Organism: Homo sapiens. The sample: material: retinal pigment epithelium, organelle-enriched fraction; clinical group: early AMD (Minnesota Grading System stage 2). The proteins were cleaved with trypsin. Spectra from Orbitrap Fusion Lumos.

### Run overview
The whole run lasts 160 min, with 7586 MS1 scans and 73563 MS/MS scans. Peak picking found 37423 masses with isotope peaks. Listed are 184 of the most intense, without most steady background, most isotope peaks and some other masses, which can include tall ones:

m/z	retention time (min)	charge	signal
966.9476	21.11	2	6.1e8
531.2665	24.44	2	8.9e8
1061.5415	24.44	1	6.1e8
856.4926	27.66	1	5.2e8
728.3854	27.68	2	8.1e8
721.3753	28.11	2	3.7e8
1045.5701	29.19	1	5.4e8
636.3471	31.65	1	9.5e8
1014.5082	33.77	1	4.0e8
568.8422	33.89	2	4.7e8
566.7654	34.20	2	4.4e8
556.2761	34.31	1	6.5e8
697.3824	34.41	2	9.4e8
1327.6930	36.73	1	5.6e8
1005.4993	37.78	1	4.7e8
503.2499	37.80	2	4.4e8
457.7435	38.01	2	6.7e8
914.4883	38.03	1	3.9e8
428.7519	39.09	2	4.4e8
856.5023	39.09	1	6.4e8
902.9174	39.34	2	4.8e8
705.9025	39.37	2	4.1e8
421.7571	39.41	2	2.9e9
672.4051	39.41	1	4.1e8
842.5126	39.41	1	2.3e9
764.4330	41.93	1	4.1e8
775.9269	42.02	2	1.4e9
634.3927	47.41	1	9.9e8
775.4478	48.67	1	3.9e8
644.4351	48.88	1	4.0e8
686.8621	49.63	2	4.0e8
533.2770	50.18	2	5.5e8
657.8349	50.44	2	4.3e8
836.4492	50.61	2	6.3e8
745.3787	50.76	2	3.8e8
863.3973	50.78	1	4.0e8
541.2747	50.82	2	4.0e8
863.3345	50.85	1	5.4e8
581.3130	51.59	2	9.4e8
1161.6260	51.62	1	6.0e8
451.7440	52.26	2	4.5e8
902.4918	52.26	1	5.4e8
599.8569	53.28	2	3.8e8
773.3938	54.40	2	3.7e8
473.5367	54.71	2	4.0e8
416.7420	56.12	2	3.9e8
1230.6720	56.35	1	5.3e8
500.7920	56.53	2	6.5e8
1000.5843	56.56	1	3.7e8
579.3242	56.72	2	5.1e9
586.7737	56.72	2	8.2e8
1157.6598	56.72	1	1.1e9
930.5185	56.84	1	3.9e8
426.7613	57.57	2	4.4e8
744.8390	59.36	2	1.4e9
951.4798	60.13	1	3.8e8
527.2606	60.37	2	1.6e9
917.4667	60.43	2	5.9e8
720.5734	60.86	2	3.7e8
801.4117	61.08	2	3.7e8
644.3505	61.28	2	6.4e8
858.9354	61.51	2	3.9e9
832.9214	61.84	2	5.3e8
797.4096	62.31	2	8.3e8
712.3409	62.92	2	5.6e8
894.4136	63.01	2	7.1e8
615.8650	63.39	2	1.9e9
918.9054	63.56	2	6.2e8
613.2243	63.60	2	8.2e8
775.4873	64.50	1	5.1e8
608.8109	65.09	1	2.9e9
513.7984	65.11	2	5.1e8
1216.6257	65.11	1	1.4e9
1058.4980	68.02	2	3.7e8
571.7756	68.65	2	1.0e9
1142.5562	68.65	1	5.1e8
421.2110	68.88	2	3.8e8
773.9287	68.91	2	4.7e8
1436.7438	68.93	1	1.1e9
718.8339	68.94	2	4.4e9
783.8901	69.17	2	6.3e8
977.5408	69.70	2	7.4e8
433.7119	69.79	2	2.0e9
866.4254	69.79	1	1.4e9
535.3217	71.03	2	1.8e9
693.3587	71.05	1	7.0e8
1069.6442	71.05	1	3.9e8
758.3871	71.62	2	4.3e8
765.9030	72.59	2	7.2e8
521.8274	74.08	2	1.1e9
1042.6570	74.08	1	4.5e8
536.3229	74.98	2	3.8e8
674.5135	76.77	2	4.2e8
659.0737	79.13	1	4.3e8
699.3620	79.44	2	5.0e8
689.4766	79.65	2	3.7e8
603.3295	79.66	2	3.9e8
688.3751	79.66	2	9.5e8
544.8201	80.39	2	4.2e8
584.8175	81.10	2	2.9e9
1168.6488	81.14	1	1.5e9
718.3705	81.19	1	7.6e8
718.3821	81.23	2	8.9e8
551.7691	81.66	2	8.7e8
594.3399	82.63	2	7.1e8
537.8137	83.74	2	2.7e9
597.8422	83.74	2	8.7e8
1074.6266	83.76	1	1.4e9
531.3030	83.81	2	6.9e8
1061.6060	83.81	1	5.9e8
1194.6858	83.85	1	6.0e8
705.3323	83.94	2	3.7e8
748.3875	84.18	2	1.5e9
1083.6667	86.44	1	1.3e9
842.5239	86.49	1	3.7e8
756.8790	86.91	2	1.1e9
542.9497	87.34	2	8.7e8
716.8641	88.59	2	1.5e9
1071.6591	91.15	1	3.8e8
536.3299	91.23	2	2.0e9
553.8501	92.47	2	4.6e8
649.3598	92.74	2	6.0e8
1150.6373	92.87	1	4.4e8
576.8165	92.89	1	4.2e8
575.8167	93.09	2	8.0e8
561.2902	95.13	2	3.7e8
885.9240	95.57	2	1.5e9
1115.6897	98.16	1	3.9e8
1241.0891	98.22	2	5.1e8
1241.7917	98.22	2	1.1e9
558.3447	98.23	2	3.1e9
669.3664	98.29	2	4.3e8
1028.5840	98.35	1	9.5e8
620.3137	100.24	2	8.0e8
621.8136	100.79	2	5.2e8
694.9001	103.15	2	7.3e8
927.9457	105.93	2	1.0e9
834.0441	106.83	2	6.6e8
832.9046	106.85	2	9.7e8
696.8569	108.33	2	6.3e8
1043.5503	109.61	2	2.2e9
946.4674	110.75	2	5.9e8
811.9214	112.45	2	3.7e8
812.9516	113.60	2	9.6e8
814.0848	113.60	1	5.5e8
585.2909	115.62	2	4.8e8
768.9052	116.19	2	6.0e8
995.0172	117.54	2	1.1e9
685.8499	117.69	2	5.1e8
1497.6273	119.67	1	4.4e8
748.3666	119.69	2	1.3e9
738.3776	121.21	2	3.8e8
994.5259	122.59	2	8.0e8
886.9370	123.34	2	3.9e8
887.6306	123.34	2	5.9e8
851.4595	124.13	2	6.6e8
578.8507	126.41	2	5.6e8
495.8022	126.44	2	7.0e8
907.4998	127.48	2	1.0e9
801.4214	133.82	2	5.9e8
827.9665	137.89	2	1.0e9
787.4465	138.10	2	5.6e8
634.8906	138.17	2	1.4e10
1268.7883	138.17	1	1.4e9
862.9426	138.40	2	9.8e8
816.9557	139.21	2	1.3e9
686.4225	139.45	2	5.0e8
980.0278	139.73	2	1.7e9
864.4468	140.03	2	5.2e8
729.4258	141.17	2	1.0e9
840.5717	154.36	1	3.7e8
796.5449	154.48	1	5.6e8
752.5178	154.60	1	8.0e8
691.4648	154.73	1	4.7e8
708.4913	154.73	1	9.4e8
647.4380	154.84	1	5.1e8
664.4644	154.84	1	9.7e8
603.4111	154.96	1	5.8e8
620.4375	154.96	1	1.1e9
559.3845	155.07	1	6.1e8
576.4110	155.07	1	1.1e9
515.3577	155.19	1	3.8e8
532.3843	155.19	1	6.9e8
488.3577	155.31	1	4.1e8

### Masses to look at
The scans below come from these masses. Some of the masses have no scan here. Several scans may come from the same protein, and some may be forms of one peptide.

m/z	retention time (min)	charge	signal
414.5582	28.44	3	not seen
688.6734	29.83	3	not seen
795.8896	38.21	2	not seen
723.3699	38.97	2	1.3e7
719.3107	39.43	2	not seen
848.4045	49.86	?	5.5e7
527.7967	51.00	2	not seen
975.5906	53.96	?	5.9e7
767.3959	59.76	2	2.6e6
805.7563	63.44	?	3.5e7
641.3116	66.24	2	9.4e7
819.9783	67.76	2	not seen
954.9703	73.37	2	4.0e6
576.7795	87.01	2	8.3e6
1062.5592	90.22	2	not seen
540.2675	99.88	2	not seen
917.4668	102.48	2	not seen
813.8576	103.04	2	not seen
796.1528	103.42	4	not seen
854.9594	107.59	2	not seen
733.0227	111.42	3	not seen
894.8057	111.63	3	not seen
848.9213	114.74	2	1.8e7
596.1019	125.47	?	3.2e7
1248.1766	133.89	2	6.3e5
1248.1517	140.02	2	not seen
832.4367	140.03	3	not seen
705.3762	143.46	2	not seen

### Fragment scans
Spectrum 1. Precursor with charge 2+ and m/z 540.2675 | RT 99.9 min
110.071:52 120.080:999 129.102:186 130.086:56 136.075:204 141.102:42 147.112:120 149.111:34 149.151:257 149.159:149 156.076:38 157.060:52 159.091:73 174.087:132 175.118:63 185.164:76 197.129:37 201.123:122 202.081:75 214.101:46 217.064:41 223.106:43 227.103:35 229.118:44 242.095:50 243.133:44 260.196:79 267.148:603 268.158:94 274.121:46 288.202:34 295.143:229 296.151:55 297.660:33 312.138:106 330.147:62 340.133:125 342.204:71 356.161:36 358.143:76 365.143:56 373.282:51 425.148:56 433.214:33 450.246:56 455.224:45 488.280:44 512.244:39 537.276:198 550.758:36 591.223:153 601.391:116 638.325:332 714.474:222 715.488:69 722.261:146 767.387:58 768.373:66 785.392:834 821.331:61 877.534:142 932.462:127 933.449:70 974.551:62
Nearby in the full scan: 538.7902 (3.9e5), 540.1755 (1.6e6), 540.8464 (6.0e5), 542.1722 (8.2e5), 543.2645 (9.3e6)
Peaks accounted for: 120.080 [F immonium]; 175.118 [y1]; 267.148 [a2]; 295.143 [b2]; 433.214 [y4-NH3]; 450.246 [y4]; 537.276 [y5]; 638.325 [y6]; 767.387 [y7-H2O]; 768.373 [y7-NH3]; 785.392 [y7]; 932.462 [y8]
Ranking:
* FFFTSFGAR - 99%
Likely co-fragmented peptide: NSYLEVLLK (2+, m/z 539.81): 147.112 [y1]; 202.081 [b2]; 260.196 [y2]; 365.143 [b3]; 373.282 [y3]; 601.391 [y5]; 714.474 [y6]; 877.534 [y7]

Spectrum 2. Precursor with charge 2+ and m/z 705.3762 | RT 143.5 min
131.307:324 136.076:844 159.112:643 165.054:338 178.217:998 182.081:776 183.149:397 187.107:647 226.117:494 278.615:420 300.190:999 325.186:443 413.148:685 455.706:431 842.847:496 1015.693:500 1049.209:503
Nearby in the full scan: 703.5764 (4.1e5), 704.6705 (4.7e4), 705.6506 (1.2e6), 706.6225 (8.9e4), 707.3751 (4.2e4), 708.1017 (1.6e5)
Peaks accounted for: 136.076 [Y immonium]; 159.112 [a2]; 182.081 [y1]; 187.107 [b2]; 226.117 [internal-PQ]; 300.190 [b3]; 325.186 [internal-PQV]; 413.148 [y3]
Ranking:
* SVILPQVFLC[+57.0215]AY - 65%

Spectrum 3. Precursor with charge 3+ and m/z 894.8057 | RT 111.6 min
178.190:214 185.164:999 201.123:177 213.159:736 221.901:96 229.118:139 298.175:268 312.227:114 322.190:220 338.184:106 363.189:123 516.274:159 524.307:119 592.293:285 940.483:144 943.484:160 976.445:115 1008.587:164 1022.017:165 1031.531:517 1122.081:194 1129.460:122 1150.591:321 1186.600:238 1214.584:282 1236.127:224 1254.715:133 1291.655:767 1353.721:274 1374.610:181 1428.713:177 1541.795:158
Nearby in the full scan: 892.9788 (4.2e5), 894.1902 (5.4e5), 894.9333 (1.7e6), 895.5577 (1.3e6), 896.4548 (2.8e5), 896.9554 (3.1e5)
Peaks accounted for: 185.164 [a2]; 201.123 [internal-TV]; 213.159 [b2]; 229.118 [internal-VE]; 312.227 [b3]; 338.184 [internal-THV]; 363.189 [y3]; 516.274 [y9++]; 524.307 [b5-H2O]; 592.293 [y5]; 1031.531 [y9]; 1254.715 [b11]; 1291.655 [y11]; 1428.713 [y12]; 1541.795 [y13]
Ranking:
* VIVETVYTHVLHPYPTQITQSEK - 90%

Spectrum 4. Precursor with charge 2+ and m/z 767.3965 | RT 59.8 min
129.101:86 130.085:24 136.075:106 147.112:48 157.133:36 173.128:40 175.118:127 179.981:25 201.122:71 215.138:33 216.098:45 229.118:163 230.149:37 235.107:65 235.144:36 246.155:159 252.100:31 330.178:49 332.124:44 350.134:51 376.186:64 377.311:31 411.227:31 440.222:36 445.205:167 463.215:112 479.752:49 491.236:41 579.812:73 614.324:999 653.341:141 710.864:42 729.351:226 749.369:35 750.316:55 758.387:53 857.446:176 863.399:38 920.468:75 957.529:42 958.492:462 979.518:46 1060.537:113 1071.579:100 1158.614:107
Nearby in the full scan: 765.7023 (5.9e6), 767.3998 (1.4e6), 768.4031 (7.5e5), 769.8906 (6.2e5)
Peaks accounted for: 175.118 [y1]; 201.122 [a2]; 215.138 [internal-IT]; 229.118 [b2]; 230.149 [internal-TK]; 235.107 [internal-FS]; 246.155 [y2]; 332.124 [internal-DFS-H2O]; 350.134 [internal-DFS]; 376.186 [b3]; 445.205 [b4-H2O]; 463.215 [b4]; 479.752 [y9++]; 579.812 [y11++]; 614.324 [y6]; 653.341 [y12++]; 710.864 [y13++]; 729.351 [y7]; 758.387 [precursor-H2O++]; 857.446 [y8]; 920.468 [b8]; 958.492 [y9]; 1071.579 [y10]; 1158.614 [y11]
Ranking:
* LDFSITKDPAAEAR - 99%

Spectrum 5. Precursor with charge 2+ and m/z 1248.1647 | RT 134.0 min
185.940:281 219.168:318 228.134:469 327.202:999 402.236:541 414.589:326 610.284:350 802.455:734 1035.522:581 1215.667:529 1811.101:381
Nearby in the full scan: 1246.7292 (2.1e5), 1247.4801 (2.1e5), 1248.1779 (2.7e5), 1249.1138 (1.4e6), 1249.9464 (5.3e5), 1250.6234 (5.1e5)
Peaks accounted for: 228.134 [b2]; 327.202 [b3]; 802.455 [y8]; 1215.667 [y11]
Ranking:
* VQVVPESDVVEVYLHPGAVVFGR - 60%

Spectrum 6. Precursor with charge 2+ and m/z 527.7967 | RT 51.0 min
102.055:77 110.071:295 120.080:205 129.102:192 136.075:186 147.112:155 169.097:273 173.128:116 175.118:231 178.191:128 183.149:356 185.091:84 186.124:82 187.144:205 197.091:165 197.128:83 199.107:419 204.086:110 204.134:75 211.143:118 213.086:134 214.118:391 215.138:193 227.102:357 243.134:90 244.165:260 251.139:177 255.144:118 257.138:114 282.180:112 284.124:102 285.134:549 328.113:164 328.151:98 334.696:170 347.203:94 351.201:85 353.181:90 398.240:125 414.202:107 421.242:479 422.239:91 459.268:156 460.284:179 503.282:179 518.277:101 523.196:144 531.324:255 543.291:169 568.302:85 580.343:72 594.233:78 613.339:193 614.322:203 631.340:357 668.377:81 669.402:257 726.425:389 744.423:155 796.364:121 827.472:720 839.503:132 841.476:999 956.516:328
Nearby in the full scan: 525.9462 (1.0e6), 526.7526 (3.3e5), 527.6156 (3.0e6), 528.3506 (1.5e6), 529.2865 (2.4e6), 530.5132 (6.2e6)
Peaks accounted for: 129.102 [y1-H2O]; 147.112 [y1]; 186.124 [a2]; 197.091 [b2-NH3]; 214.118 [b2]; 421.242 [y8++]; 503.282 [y5]; 580.343 [internal-PIQGLA]; 631.340 [y6]; 744.423 [y7]; 841.476 [y8]
Ranking:
* VNPIQGLAS[+27.9949]K - 85%

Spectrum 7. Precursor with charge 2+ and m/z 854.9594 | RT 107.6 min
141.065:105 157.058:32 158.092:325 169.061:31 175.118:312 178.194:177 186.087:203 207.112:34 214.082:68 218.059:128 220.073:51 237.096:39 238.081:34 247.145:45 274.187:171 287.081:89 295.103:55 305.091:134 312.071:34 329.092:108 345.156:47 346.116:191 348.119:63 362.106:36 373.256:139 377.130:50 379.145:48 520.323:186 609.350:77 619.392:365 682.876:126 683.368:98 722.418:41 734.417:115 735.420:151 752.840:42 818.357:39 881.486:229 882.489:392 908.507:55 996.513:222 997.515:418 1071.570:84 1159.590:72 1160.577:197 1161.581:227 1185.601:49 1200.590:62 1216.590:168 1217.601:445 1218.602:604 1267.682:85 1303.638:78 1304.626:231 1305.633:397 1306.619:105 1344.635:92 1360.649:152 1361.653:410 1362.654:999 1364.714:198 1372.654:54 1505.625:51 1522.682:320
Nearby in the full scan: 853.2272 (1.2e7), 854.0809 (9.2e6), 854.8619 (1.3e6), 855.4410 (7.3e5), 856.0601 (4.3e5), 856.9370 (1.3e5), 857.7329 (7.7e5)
Peaks accounted for: 158.092 [y1-NH3]; 175.118 [y1]; 214.082 [b3-H2O]; 609.350 [y5]; 682.876 [y11++]; 908.507 [y7]; 1071.570 [y8]; 1267.682 [y10]
Ranking:
* GSSLPPVYWLPSIHR - 90%
Likely co-fragmented peptide: NAC[+57.0215]GSGYDFDVFVVR (2+, m/z 853.38): 186.087 [b2]; 274.187 [y2]; 346.116 [b3]; 373.256 [y3]; 520.323 [y4]; 619.392 [y5]; 734.417 [y6]; 881.486 [y7]; 996.513 [y8]; 1216.590 [y10]; 1360.649 [y12]

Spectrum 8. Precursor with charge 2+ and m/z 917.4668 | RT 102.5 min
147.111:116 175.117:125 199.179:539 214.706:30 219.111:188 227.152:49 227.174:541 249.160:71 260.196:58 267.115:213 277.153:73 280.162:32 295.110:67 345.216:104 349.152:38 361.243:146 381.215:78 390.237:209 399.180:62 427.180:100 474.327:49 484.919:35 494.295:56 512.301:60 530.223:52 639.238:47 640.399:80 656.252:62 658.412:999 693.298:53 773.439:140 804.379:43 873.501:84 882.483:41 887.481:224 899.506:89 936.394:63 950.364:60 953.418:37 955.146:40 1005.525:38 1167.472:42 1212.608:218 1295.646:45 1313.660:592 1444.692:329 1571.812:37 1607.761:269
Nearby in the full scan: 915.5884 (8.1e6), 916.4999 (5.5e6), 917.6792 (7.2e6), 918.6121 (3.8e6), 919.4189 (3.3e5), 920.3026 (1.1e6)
Peaks accounted for: 147.111 [y1]; 199.179 [a2]; 227.174 [b2]; 249.160 [internal-LY-CO]; 260.196 [y2]; 267.115 [internal-YM-CO]; 277.153 [internal-LY]; 295.110 [internal-YM]; 361.243 [y3]; 390.237 [b3]; 427.180 [internal-TD[-18.0106]EV]; 474.327 [y4]; 640.399 [y6-H2O]; 658.412 [y6]; 773.439 [y7]; 804.379 [y14++]; 887.481 [y8]; 1212.608 [y11]; 1295.646 [y12-H2O]; 1313.660 [y12]; 1444.692 [y13]; 1607.761 [y14]
Ranking:
* ILYMTD[-18.0106]EVNDPSLTIK - 80%
* ILYMTDE[-18.0106]VNDPSLTIK - 5%
The doubt is over which residue is modified.

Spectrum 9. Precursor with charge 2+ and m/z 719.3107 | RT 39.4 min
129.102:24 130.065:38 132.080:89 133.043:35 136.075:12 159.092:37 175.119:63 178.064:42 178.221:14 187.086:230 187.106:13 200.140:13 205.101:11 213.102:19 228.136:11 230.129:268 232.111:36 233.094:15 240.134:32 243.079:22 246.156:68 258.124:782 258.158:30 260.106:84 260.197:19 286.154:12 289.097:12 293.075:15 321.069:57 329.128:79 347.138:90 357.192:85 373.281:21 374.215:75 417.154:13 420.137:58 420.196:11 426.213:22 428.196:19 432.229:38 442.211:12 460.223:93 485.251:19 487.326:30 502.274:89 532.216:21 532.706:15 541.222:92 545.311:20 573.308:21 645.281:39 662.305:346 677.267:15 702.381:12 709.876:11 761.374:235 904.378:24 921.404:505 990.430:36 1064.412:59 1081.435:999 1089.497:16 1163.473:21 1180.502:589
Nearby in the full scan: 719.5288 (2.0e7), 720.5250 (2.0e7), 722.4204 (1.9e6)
Peaks accounted for: 133.043 [C(cam) immonium]; 159.092 [W immonium]; 175.119 [y1]; 230.129 [a2]; 232.111 [internal-VC[+57.0215]-CO]; 246.156 [y2]; 258.124 [b2]; 260.106 [internal-VC[+57.0215]]; 286.154 [internal-WV]; 289.097 [internal-C[+57.0215]Q]; 293.075 [internal-C[+57.0215]C[+57.0215]-CO]; 321.069 [internal-C[+57.0215]C[+57.0215]]; 357.192 [b3]; 374.215 [y3]; 417.154 [internal-C[+57.0215]QQ]; 420.137 [internal-VC[+57.0215]C[+57.0215]]; 485.251 [y4-NH3]; 502.274 [y4]; 532.706 [y8-NH3++]; 541.222 [y8++]; 645.281 [y5-NH3]; 662.305 [y5]; 761.374 [y6]; 904.378 [y7-NH3]; 921.404 [y7]; 1064.412 [b8]; 1081.435 [y8]; 1163.473 [y9-NH3]; 1180.502 [y9]
Ranking:
* AWVC[+57.0215]C[+57.0215]VC[+57.0215]QQAR - 99%

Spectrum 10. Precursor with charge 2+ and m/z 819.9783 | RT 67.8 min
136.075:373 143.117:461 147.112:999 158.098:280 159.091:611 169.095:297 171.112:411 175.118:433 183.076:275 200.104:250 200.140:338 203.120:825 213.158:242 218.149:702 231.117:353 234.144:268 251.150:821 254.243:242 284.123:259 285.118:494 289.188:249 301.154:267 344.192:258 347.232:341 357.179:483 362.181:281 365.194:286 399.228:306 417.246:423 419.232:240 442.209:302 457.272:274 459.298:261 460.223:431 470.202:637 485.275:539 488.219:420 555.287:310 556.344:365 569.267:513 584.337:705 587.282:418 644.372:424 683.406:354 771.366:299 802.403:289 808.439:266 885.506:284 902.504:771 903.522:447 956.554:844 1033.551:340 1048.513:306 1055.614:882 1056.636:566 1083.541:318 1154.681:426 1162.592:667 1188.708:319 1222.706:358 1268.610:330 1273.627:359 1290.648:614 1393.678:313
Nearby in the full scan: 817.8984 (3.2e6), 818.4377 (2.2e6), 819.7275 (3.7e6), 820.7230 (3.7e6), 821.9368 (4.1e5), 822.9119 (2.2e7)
Peaks accounted for: 147.112 [y1]; 169.095 [b2-NH3]; 200.140 [y2-H2O]; 218.149 [y2]; 284.123 [b3-NH3]; 289.188 [y3]; 301.154 [b3]; 417.246 [y4]; 457.272 [a5]; 485.275 [b5]; 556.344 [a6]; 584.337 [b6]; 644.372 [y7]; 683.406 [b7]; 885.506 [y9]; 956.554 [y10]; 1055.614 [y11]; 1154.681 [y12]; 1222.706 [b13]
Ranking:
* KGDALVVAQLAGVQAAK - 99%

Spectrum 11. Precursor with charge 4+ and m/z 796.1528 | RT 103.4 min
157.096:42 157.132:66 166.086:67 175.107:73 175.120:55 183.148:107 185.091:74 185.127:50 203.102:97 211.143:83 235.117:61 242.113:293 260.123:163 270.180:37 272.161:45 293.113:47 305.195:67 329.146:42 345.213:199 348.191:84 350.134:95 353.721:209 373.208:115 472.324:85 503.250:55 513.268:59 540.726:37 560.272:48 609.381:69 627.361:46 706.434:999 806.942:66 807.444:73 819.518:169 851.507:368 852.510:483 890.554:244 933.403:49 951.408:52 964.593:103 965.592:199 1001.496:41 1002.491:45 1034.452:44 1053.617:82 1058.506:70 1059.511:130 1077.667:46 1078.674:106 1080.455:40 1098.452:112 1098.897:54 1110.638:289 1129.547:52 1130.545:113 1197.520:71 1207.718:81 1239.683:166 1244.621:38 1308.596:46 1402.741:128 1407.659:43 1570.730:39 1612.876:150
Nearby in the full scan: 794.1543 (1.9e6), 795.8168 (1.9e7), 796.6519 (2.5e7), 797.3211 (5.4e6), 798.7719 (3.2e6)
Peaks accounted for: none made
Ranking: no reliable match

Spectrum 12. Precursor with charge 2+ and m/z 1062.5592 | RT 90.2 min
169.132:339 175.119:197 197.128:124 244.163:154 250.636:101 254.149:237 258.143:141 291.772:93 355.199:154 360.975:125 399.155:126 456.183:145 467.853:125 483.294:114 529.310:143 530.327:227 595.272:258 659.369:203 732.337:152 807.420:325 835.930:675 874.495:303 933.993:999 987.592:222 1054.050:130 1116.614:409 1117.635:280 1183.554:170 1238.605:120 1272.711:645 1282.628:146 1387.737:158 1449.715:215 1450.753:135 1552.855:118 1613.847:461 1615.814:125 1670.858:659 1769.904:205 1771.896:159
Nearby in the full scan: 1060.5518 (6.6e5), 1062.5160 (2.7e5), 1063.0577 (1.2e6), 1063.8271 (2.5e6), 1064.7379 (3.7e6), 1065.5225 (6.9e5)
Peaks accounted for: none made
Ranking: not identified

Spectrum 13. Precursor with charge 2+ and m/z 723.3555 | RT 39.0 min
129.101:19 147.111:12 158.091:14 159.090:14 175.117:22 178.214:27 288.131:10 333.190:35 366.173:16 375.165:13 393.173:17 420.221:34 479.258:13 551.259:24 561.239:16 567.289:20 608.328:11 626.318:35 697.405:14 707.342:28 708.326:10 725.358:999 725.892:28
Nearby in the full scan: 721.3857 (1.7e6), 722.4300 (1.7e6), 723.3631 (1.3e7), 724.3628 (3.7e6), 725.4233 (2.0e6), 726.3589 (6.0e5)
Peaks accounted for: none made
Ranking: none found

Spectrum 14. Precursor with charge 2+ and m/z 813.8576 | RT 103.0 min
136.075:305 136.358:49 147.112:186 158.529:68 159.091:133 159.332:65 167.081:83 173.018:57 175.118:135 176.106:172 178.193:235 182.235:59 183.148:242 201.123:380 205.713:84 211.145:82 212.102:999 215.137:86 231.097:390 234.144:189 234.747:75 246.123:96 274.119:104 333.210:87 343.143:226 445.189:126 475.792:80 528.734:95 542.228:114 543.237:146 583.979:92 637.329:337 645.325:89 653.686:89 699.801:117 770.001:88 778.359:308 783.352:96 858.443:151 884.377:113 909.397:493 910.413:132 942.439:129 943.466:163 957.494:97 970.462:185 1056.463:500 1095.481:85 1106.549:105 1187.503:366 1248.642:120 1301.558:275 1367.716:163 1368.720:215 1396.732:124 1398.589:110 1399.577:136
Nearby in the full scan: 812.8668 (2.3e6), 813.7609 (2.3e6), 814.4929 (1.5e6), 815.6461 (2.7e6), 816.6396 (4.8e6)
Peaks accounted for: 147.112 [y1]; 201.123 [a2]; 234.144 [y2]; 333.210 [y3]; 343.143 [internal-PNM]; 528.734 [y10++]; 645.325 [y7-H2O]; 699.801 [y13++]; 778.359 [y8]; 909.397 [y9]; 1056.463 [y10]; 1187.503 [y11]; 1301.558 [y12]; 1398.589 [y13]
Ranking:
* DIPNMFMDSAGS[+27.9949]VSK - 45%
* DIPNMFMDS[+27.9949]AGSVSK - 40%
The doubt is over which residue is modified.

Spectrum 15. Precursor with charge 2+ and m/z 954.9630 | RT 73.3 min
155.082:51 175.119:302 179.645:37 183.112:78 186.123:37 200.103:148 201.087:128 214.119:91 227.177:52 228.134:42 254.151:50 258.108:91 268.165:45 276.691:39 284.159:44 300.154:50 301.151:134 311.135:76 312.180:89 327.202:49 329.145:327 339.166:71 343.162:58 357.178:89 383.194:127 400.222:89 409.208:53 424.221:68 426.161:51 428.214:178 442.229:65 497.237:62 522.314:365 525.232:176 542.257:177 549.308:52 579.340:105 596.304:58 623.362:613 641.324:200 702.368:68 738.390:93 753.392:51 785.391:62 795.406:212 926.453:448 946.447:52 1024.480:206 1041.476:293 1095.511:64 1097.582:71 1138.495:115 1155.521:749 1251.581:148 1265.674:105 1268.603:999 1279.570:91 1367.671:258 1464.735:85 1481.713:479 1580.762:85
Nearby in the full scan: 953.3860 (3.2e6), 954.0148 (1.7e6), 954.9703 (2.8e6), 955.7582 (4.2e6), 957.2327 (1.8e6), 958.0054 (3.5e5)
Peaks accounted for: 175.119 [y1]; 186.123 [internal-VN-CO]; 200.103 [b3]; 201.087 [internal-AE]; 214.119 [internal-VN]; 228.134 [internal-LN]; 258.108 [internal-GAE]; 300.154 [internal-AEV]; 301.151 [a4]; 311.135 [b4-H2O]; 312.180 [y2]; 327.202 [internal-NVL]; 329.145 [b4]; 343.162 [internal-EVN]; 357.178 [internal-GAEV]; 428.214 [b5]; 442.229 [internal-EVNV]; 522.314 [y4]; 525.232 [b6-NH3]; 542.257 [b6]; 623.362 [y5]; 641.324 [b7]; 738.390 [y6]; 795.406 [y7]; 926.453 [y8]; 946.447 [precursor-NH3++]; 1041.476 [y9]; 1138.495 [y10-NH3]; 1155.521 [y10]; 1251.581 [y11-NH3]; 1268.603 [y11]; 1367.671 [y12]; 1481.713 [y13]
Ranking:
* AGAEVNVLNDMGDTPLHR - 99%

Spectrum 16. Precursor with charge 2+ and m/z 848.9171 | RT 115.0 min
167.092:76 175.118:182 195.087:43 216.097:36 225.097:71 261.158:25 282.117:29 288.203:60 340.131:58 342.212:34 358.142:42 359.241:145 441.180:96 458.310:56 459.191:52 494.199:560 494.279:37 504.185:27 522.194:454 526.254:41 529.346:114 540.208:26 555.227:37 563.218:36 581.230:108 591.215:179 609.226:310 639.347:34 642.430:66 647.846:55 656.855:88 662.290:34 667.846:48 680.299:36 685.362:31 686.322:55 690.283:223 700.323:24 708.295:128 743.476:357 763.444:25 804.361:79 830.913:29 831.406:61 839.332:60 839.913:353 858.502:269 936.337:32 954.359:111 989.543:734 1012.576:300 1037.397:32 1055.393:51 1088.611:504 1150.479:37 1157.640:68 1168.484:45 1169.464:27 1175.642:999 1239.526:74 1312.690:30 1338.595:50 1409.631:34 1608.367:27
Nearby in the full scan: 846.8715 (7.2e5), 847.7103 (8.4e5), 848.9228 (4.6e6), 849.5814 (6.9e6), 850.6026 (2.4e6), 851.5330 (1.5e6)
Peaks accounted for: 167.092 [internal-GH-CO]; 175.118 [y1]; 195.087 [internal-GH]; 225.097 [internal-HS]; 282.117 [internal-GHS]; 288.203 [y2]; 342.212 [y3-NH3]; 359.241 [y3]; 458.310 [y4]; 494.199 [a5]; 504.185 [b5-H2O]; 522.194 [b5]; 529.346 [y5]; 581.230 [a6]; 591.215 [b6-H2O]; 609.226 [b6]; 642.430 [y6]; 647.846 [y12-H2O++]; 656.855 [y12++]; 680.299 [a7]; 685.362 [y13++]; 690.283 [b7-H2O]; 708.295 [b7]; 743.476 [y7]; 839.332 [b8]; 839.913 [precursor-H2O++]; 858.502 [y8]; 954.359 [b9]; 989.543 [y9]; 1037.397 [b10-H2O]; 1088.611 [y10]; 1150.479 [b11-H2O]; 1157.640 [y11-H2O]; 1168.484 [b11]; 1175.642 [y11]; 1239.526 [b12]; 1312.690 [y12]; 1338.595 [b13]; 1409.631 [b14]
Ranking:
* [-17.0265]-QSEGHSVMDTLAVALR - 99%

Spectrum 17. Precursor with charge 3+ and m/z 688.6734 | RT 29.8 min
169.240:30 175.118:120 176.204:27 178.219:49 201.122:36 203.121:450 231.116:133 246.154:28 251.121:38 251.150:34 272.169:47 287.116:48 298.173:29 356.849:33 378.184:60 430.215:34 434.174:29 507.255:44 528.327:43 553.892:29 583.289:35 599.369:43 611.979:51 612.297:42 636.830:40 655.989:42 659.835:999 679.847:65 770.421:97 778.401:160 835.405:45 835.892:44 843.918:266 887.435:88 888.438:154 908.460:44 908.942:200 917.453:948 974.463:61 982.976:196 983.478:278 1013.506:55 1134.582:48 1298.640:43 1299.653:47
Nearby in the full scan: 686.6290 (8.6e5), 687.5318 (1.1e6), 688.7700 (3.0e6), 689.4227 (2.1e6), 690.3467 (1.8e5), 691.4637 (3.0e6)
Peaks accounted for: 175.118 [y1]; 203.121 [a2]; 231.116 [b2]; 272.169 [y2]; 378.184 [b3]; 507.255 [y9++]; 528.327 [y4]; 583.289 [b10++]; 599.369 [y5]; 770.421 [y7]; 778.401 [y14++]; 835.405 [y15-NH3++]; 843.918 [y15++]; 908.460 [y16-H2O++]; 908.942 [y16-NH3++]; 917.453 [y16++]; 974.463 [y17-NH3++]; 982.976 [y17++]; 983.478 [y17++ M+1]; 1013.506 [y9]; 1298.640 [y12]; 1299.653 [y12 M+1]
Ranking:
* VMFMTRPTSNEGNAQKPR - 99%

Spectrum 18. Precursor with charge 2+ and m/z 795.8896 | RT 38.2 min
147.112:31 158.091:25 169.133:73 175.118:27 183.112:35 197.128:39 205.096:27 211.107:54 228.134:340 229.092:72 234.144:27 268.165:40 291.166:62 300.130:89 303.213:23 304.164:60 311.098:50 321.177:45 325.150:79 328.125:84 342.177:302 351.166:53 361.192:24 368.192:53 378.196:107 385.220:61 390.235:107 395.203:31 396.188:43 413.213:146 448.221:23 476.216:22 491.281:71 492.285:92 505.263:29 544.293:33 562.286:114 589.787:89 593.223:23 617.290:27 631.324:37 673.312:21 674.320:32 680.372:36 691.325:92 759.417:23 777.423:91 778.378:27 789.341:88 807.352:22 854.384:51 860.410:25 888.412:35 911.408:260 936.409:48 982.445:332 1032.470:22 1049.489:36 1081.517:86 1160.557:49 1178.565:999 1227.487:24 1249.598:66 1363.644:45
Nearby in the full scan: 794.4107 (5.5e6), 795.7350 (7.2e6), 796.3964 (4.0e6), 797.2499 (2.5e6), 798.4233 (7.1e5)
Peaks accounted for: 147.112 [y1]; 169.133 [internal-PV-CO]; 197.128 [internal-PV]; 211.107 [b2-NH3]; 228.134 [b2]; 229.092 [internal-NN]; 234.144 [y2]; 268.165 [internal-APV]; 291.166 [y3]; 300.130 [internal-NNA]; 325.150 [b3-NH3]; 342.177 [b3]; 385.220 [a4]; 390.235 [y4]; 395.203 [b4-H2O]; 396.188 [b4-NH3]; 413.213 [b4]; 505.263 [y5]; 562.286 [y6]; 589.787 [y12++]; 617.290 [internal-PVAGYE]; 673.312 [y7-H2O]; 680.372 [b7]; 691.325 [y7]; 854.384 [y8]; 911.408 [y9]; 982.445 [y10]; 1081.517 [y11]; 1160.557 [y12-H2O]; 1178.565 [y12]; 1249.598 [y13]; 1363.644 [y14]
Ranking:
* LNNAPVAGYEGDVGSK - 99%

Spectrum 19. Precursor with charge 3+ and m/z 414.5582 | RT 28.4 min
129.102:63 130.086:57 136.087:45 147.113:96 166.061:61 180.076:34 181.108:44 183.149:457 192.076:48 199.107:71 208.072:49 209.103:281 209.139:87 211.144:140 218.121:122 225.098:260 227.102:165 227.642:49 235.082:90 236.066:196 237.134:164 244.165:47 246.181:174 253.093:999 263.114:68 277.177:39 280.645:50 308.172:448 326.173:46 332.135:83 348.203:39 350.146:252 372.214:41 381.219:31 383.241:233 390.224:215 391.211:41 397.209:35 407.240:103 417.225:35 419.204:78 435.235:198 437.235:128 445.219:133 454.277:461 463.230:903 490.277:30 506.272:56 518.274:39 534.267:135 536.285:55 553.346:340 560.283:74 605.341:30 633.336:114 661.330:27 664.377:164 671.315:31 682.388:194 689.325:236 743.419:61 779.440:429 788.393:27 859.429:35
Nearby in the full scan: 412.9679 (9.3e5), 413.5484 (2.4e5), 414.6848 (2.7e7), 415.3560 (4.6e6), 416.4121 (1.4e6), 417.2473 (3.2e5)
Peaks accounted for: 129.102 [y1-H2O]; 130.086 [y1-NH3]; 147.113 [y1]; 181.108 [internal-AH-CO]; 183.149 [internal-PL-CO]; 199.107 [internal-PE-CO]; 209.103 [internal-AH]; 209.139 [internal-HV-CO]; 211.144 [internal-PL]; 225.098 [a2]; 227.102 [internal-PE]; 227.642 [y4++]; 235.082 [b2-H2O]; 237.134 [internal-HV]; 246.181 [y2]; 253.093 [b2]; 277.177 [y5++]; 280.645 [b5++]; 308.172 [internal-VAH]; 326.173 [internal-PEV]; 332.135 [b3-H2O]; 348.203 [internal-HPL]; 350.146 [b3]; 381.219 [y7-H2O++]; 383.241 [y3]; 390.224 [y7++]; 397.209 [internal-PEVA]; 407.240 [internal-VAHV]; 435.235 [a4]; 445.219 [b4-H2O]; 454.277 [y4]; 463.230 [b4]; 534.267 [internal-PEVAH]; 553.346 [y5]; 560.283 [b5]; 633.336 [internal-PEVAHV]; 661.330 [a6]; 664.377 [y6-H2O]; 671.315 [b6-H2O]; 682.388 [y6]; 689.325 [b6]; 779.440 [y7]; 788.393 [b7]; 859.429 [b8]
Ranking:
* DHPLPEVAHVK - 99%

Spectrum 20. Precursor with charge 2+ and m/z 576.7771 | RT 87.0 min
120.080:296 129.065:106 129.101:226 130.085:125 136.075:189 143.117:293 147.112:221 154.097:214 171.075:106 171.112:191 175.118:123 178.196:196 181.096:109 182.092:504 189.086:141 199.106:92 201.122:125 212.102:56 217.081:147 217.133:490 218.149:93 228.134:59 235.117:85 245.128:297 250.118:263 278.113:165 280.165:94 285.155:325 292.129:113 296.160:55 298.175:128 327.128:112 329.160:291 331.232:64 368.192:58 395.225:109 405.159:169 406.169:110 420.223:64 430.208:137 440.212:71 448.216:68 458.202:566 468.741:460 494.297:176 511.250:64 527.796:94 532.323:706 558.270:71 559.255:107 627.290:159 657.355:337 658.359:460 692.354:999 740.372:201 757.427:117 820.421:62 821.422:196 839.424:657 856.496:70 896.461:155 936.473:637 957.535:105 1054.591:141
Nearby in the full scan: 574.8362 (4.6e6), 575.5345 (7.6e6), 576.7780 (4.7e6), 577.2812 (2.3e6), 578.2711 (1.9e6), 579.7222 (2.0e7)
Peaks accounted for: 120.080 [F immonium]; 175.118 [y1]; 189.086 [a2]; 217.081 [b2]; 405.159 [internal-PFC[+57.0215]]; 468.741 [y7++]; 532.323 [y4]; 692.354 [y5]; 839.424 [y6]; 936.473 [y7]
Ranking:
* TDPFC[+57.0215]PIFR - 99%

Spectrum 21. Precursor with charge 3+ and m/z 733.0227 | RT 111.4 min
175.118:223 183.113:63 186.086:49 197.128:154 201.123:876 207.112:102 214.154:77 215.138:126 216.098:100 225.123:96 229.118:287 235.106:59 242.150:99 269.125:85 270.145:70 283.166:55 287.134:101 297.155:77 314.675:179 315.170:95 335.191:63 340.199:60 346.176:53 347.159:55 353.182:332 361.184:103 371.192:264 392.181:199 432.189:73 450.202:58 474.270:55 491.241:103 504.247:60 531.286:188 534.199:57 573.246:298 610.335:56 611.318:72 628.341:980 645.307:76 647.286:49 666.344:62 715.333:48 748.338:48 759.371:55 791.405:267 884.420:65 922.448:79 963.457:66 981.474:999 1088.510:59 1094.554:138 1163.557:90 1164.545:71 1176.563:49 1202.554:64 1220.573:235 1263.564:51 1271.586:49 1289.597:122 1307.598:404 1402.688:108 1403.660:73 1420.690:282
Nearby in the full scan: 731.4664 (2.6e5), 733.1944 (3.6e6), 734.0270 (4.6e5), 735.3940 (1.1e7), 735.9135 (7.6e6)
Peaks accounted for: 175.118 [y1]; 186.086 [internal-AN]; 201.123 [a2]; 207.112 [internal-YA-CO]; 216.098 [internal-NT]; 229.118 [b2]; 235.106 [internal-YA]; 242.150 [internal-GIA]; 269.125 [internal-ANT-H2O]; 287.134 [internal-ANT]; 314.675 [y6++]; 361.184 [y3]; 392.181 [b3]; 450.202 [internal-YANT]; 474.270 [y4]; 531.286 [y5]; 610.335 [y6-H2O]; 611.318 [y6-NH3]; 628.341 [y6]; 645.307 [y13-H2O++]; 759.371 [b7-H2O]; 791.405 [y7]; 922.448 [y8]; 1088.510 [y10-H2O]; 1163.557 [y11]; 1202.554 [y12-H2O]; 1220.573 [y12]; 1289.597 [y13-H2O]; 1307.598 [y13]; 1402.688 [y14-H2O]; 1403.660 [y14-NH3]; 1420.690 [y14]
Ranking:
* DLYANTVLSGGT[-18.0106]TMYPGIADR - 45%
* DLYANTVLSGGTT[-18.0106]MYPGIADR - 45%
The doubt is over which residue is modified.

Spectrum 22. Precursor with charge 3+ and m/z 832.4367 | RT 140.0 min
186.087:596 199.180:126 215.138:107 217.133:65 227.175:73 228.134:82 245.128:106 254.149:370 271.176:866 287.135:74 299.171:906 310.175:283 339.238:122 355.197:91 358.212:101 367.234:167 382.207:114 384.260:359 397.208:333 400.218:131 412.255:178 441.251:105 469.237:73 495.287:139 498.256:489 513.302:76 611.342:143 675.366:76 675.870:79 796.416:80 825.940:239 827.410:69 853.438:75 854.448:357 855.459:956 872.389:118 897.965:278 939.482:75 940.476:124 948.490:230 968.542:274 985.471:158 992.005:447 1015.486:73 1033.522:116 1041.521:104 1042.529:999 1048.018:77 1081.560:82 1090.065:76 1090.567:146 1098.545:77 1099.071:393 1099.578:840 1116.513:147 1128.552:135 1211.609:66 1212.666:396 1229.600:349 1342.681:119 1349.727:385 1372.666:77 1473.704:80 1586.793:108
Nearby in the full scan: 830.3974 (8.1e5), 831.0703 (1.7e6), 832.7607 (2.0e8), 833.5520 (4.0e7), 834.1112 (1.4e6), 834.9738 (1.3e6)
Peaks accounted for: 186.087 [b3]; 199.180 [internal-LL-CO]; 215.138 [internal-LT]; 217.133 [internal-PF-CO]; 227.175 [internal-LL]; 245.128 [internal-PF]; 271.176 [a4]; 299.171 [b4]; 310.175 [y2]; 358.212 [internal-LPF]; 384.260 [a5]; 397.208 [y3]; 412.255 [b5]; 495.287 [b6-H2O]; 498.256 [y4]; 513.302 [b6]; 611.342 [y5]; 675.366 [y11++]; 675.870 [y11++ M+1]; 825.940 [y14++]; 854.448 [y15++]; 855.459 [y7]; 897.965 [y16++]; 939.482 [y17-H2O++]; 948.490 [y17++]; 968.542 [y8]; 992.005 [y18++]; 1033.522 [y19-H2O++]; 1042.529 [y19++]; 1090.065 [y20-H2O++]; 1090.567 [y20-H2O++ M+1]; 1099.071 [y20++]; 1099.578 [y9]; 1212.666 [y10]; 1349.727 [y11]
Ranking:
* GGALLTSTSGPGFHLMLPFITSYK - 99%

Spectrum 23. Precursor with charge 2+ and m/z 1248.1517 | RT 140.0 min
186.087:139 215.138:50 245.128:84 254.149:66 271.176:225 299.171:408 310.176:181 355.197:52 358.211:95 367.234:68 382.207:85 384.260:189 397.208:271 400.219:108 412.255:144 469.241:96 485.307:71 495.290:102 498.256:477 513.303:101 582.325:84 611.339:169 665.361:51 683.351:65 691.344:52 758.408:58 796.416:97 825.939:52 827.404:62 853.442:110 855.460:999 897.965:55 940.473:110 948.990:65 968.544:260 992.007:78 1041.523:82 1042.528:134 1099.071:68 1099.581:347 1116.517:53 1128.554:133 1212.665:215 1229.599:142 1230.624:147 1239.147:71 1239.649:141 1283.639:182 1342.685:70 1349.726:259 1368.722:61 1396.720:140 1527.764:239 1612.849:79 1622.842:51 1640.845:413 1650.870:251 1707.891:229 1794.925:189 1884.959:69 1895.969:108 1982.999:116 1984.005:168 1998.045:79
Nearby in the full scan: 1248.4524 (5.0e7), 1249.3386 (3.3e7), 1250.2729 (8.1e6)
The same neutral mass as scan 22, in a different charge state and at about the same time. Shared peaks include that scan's y9, y10, y11, y14++, y16++, y18++, y19++ and y20++.
Peaks accounted for: 186.087 [b3]; 215.138 [internal-LT]; 245.128 [internal-PF]; 271.176 [a4]; 299.171 [b4]; 310.176 [y2]; 358.211 [internal-LPF]; 384.260 [a5]; 397.208 [y3]; 412.255 [b5]; 485.307 [a6]; 495.290 [b6-H2O]; 498.256 [y4]; 513.303 [b6]; 582.325 [b7-H2O]; 611.339 [y5]; 758.408 [y6]; 825.939 [y14++]; 855.460 [y7]; 897.965 [y16++]; 968.544 [y8]; 992.007 [y18++]; 1042.528 [y19++]; 1099.071 [y20++]; 1099.581 [y9]; 1212.665 [y10]; 1239.147 [precursor-H2O++]; 1239.649 [precursor-NH3++]; 1283.639 [b14]; 1349.726 [y11]; 1368.722 [a15]; 1396.720 [b15]; 1527.764 [b16]; 1612.849 [a17]; 1622.842 [b17-H2O]; 1640.845 [b17]; 1650.870 [y14]; 1707.891 [y15]; 1794.925 [y16]; 1884.959 [b19]; 1895.969 [y17]; 1982.999 [y18]; 1984.005 [y18 M+1]; 1998.045 [b20]
Ranking:
* GGALLTSTSGPGFHLMLPFITSYK - 99%

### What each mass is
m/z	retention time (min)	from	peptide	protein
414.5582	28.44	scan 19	DHPLPEVAHVK	COX4I1
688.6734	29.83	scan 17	VMFMTRPTSNEGNAQKPR	CHRNA3
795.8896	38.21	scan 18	LNNAPVAGYEGDVGSK	ST3GAL4
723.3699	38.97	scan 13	no label	-
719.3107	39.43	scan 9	AWVC[+57.0215]C[+57.0215]VC[+57.0215]QQAR	MYRIP
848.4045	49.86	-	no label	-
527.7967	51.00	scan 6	VNPIQGLAS[+27.9949]K	COX4I1
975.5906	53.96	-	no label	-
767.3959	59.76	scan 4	LDFSITKDPAAEAR	RPN1
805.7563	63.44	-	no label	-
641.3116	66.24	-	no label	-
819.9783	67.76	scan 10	KGDALVVAQLAGVQAAK	MOCS1
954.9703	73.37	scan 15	AGAEVNVLNDMGDTPLHR	OSBPL1A
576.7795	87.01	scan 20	TDPFC[+57.0215]PIFR	P2RX4
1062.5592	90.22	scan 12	no label	-
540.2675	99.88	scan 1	FFFTSFGAR	GRAMD1C
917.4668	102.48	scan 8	ILYMTD[-18.0106]EVNDPSLTIK (site uncertain)	MT-CO2
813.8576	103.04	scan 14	DIPNMFMDSAGS[+27.9949]VSK (site uncertain)	ERLIN2
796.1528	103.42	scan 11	no label	-
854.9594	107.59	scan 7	GSSLPPVYWLPSIHR	DENND11
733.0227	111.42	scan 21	DLYANTVLSGGT[-18.0106]TMYPGIADR (site uncertain)	ACTG1 (or a close relative)
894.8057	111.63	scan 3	VIVETVYTHVLHPYPTQITQSEK	RPN1
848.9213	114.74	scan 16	[-17.0265]-QSEGHSVMDTLAVALR	MYRIP
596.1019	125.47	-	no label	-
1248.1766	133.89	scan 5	VQVVPESDVVEVYLHPGAVVFGR (uncertain)	SPG7, if the peptide is right
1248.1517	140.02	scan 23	GGALLTSTSGPGFHLMLPFITSYK	ERLIN2
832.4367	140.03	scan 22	GGALLTSTSGPGFHLMLPFITSYK	ERLIN2
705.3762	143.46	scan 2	SVILPQVFLC[+57.0215]AY (uncertain)	SFXN4, if the peptide is right

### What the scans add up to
- Scans 3 and 4: 2 peptides of Dolichyl-diphosphooligosaccharide--protein glycosyltransferase subunit 1 (RPN1, P04843). These scans cover residues 129-151 and 459-472 of its 607 residues.
- Scans 6 and 19: 2 peptides of Cytochrome c oxidase subunit 4 isoform 1, mitochondrial (COX4I1, P13073). These scans cover residues 43-53 and 150-159 of its 169 residues.
- Scans 9 and 16: 2 peptides of Rab effector MyRIP (MYRIP, Q8NFW9). These scans cover residues 101-111 and 181-196 of its 859 residues.
- Scans 14, 22 and 23: 2 peptides of Erlin-2 (ERLIN2, O94905). These scans cover residues 37-60 and 300-314 of its 339 residues.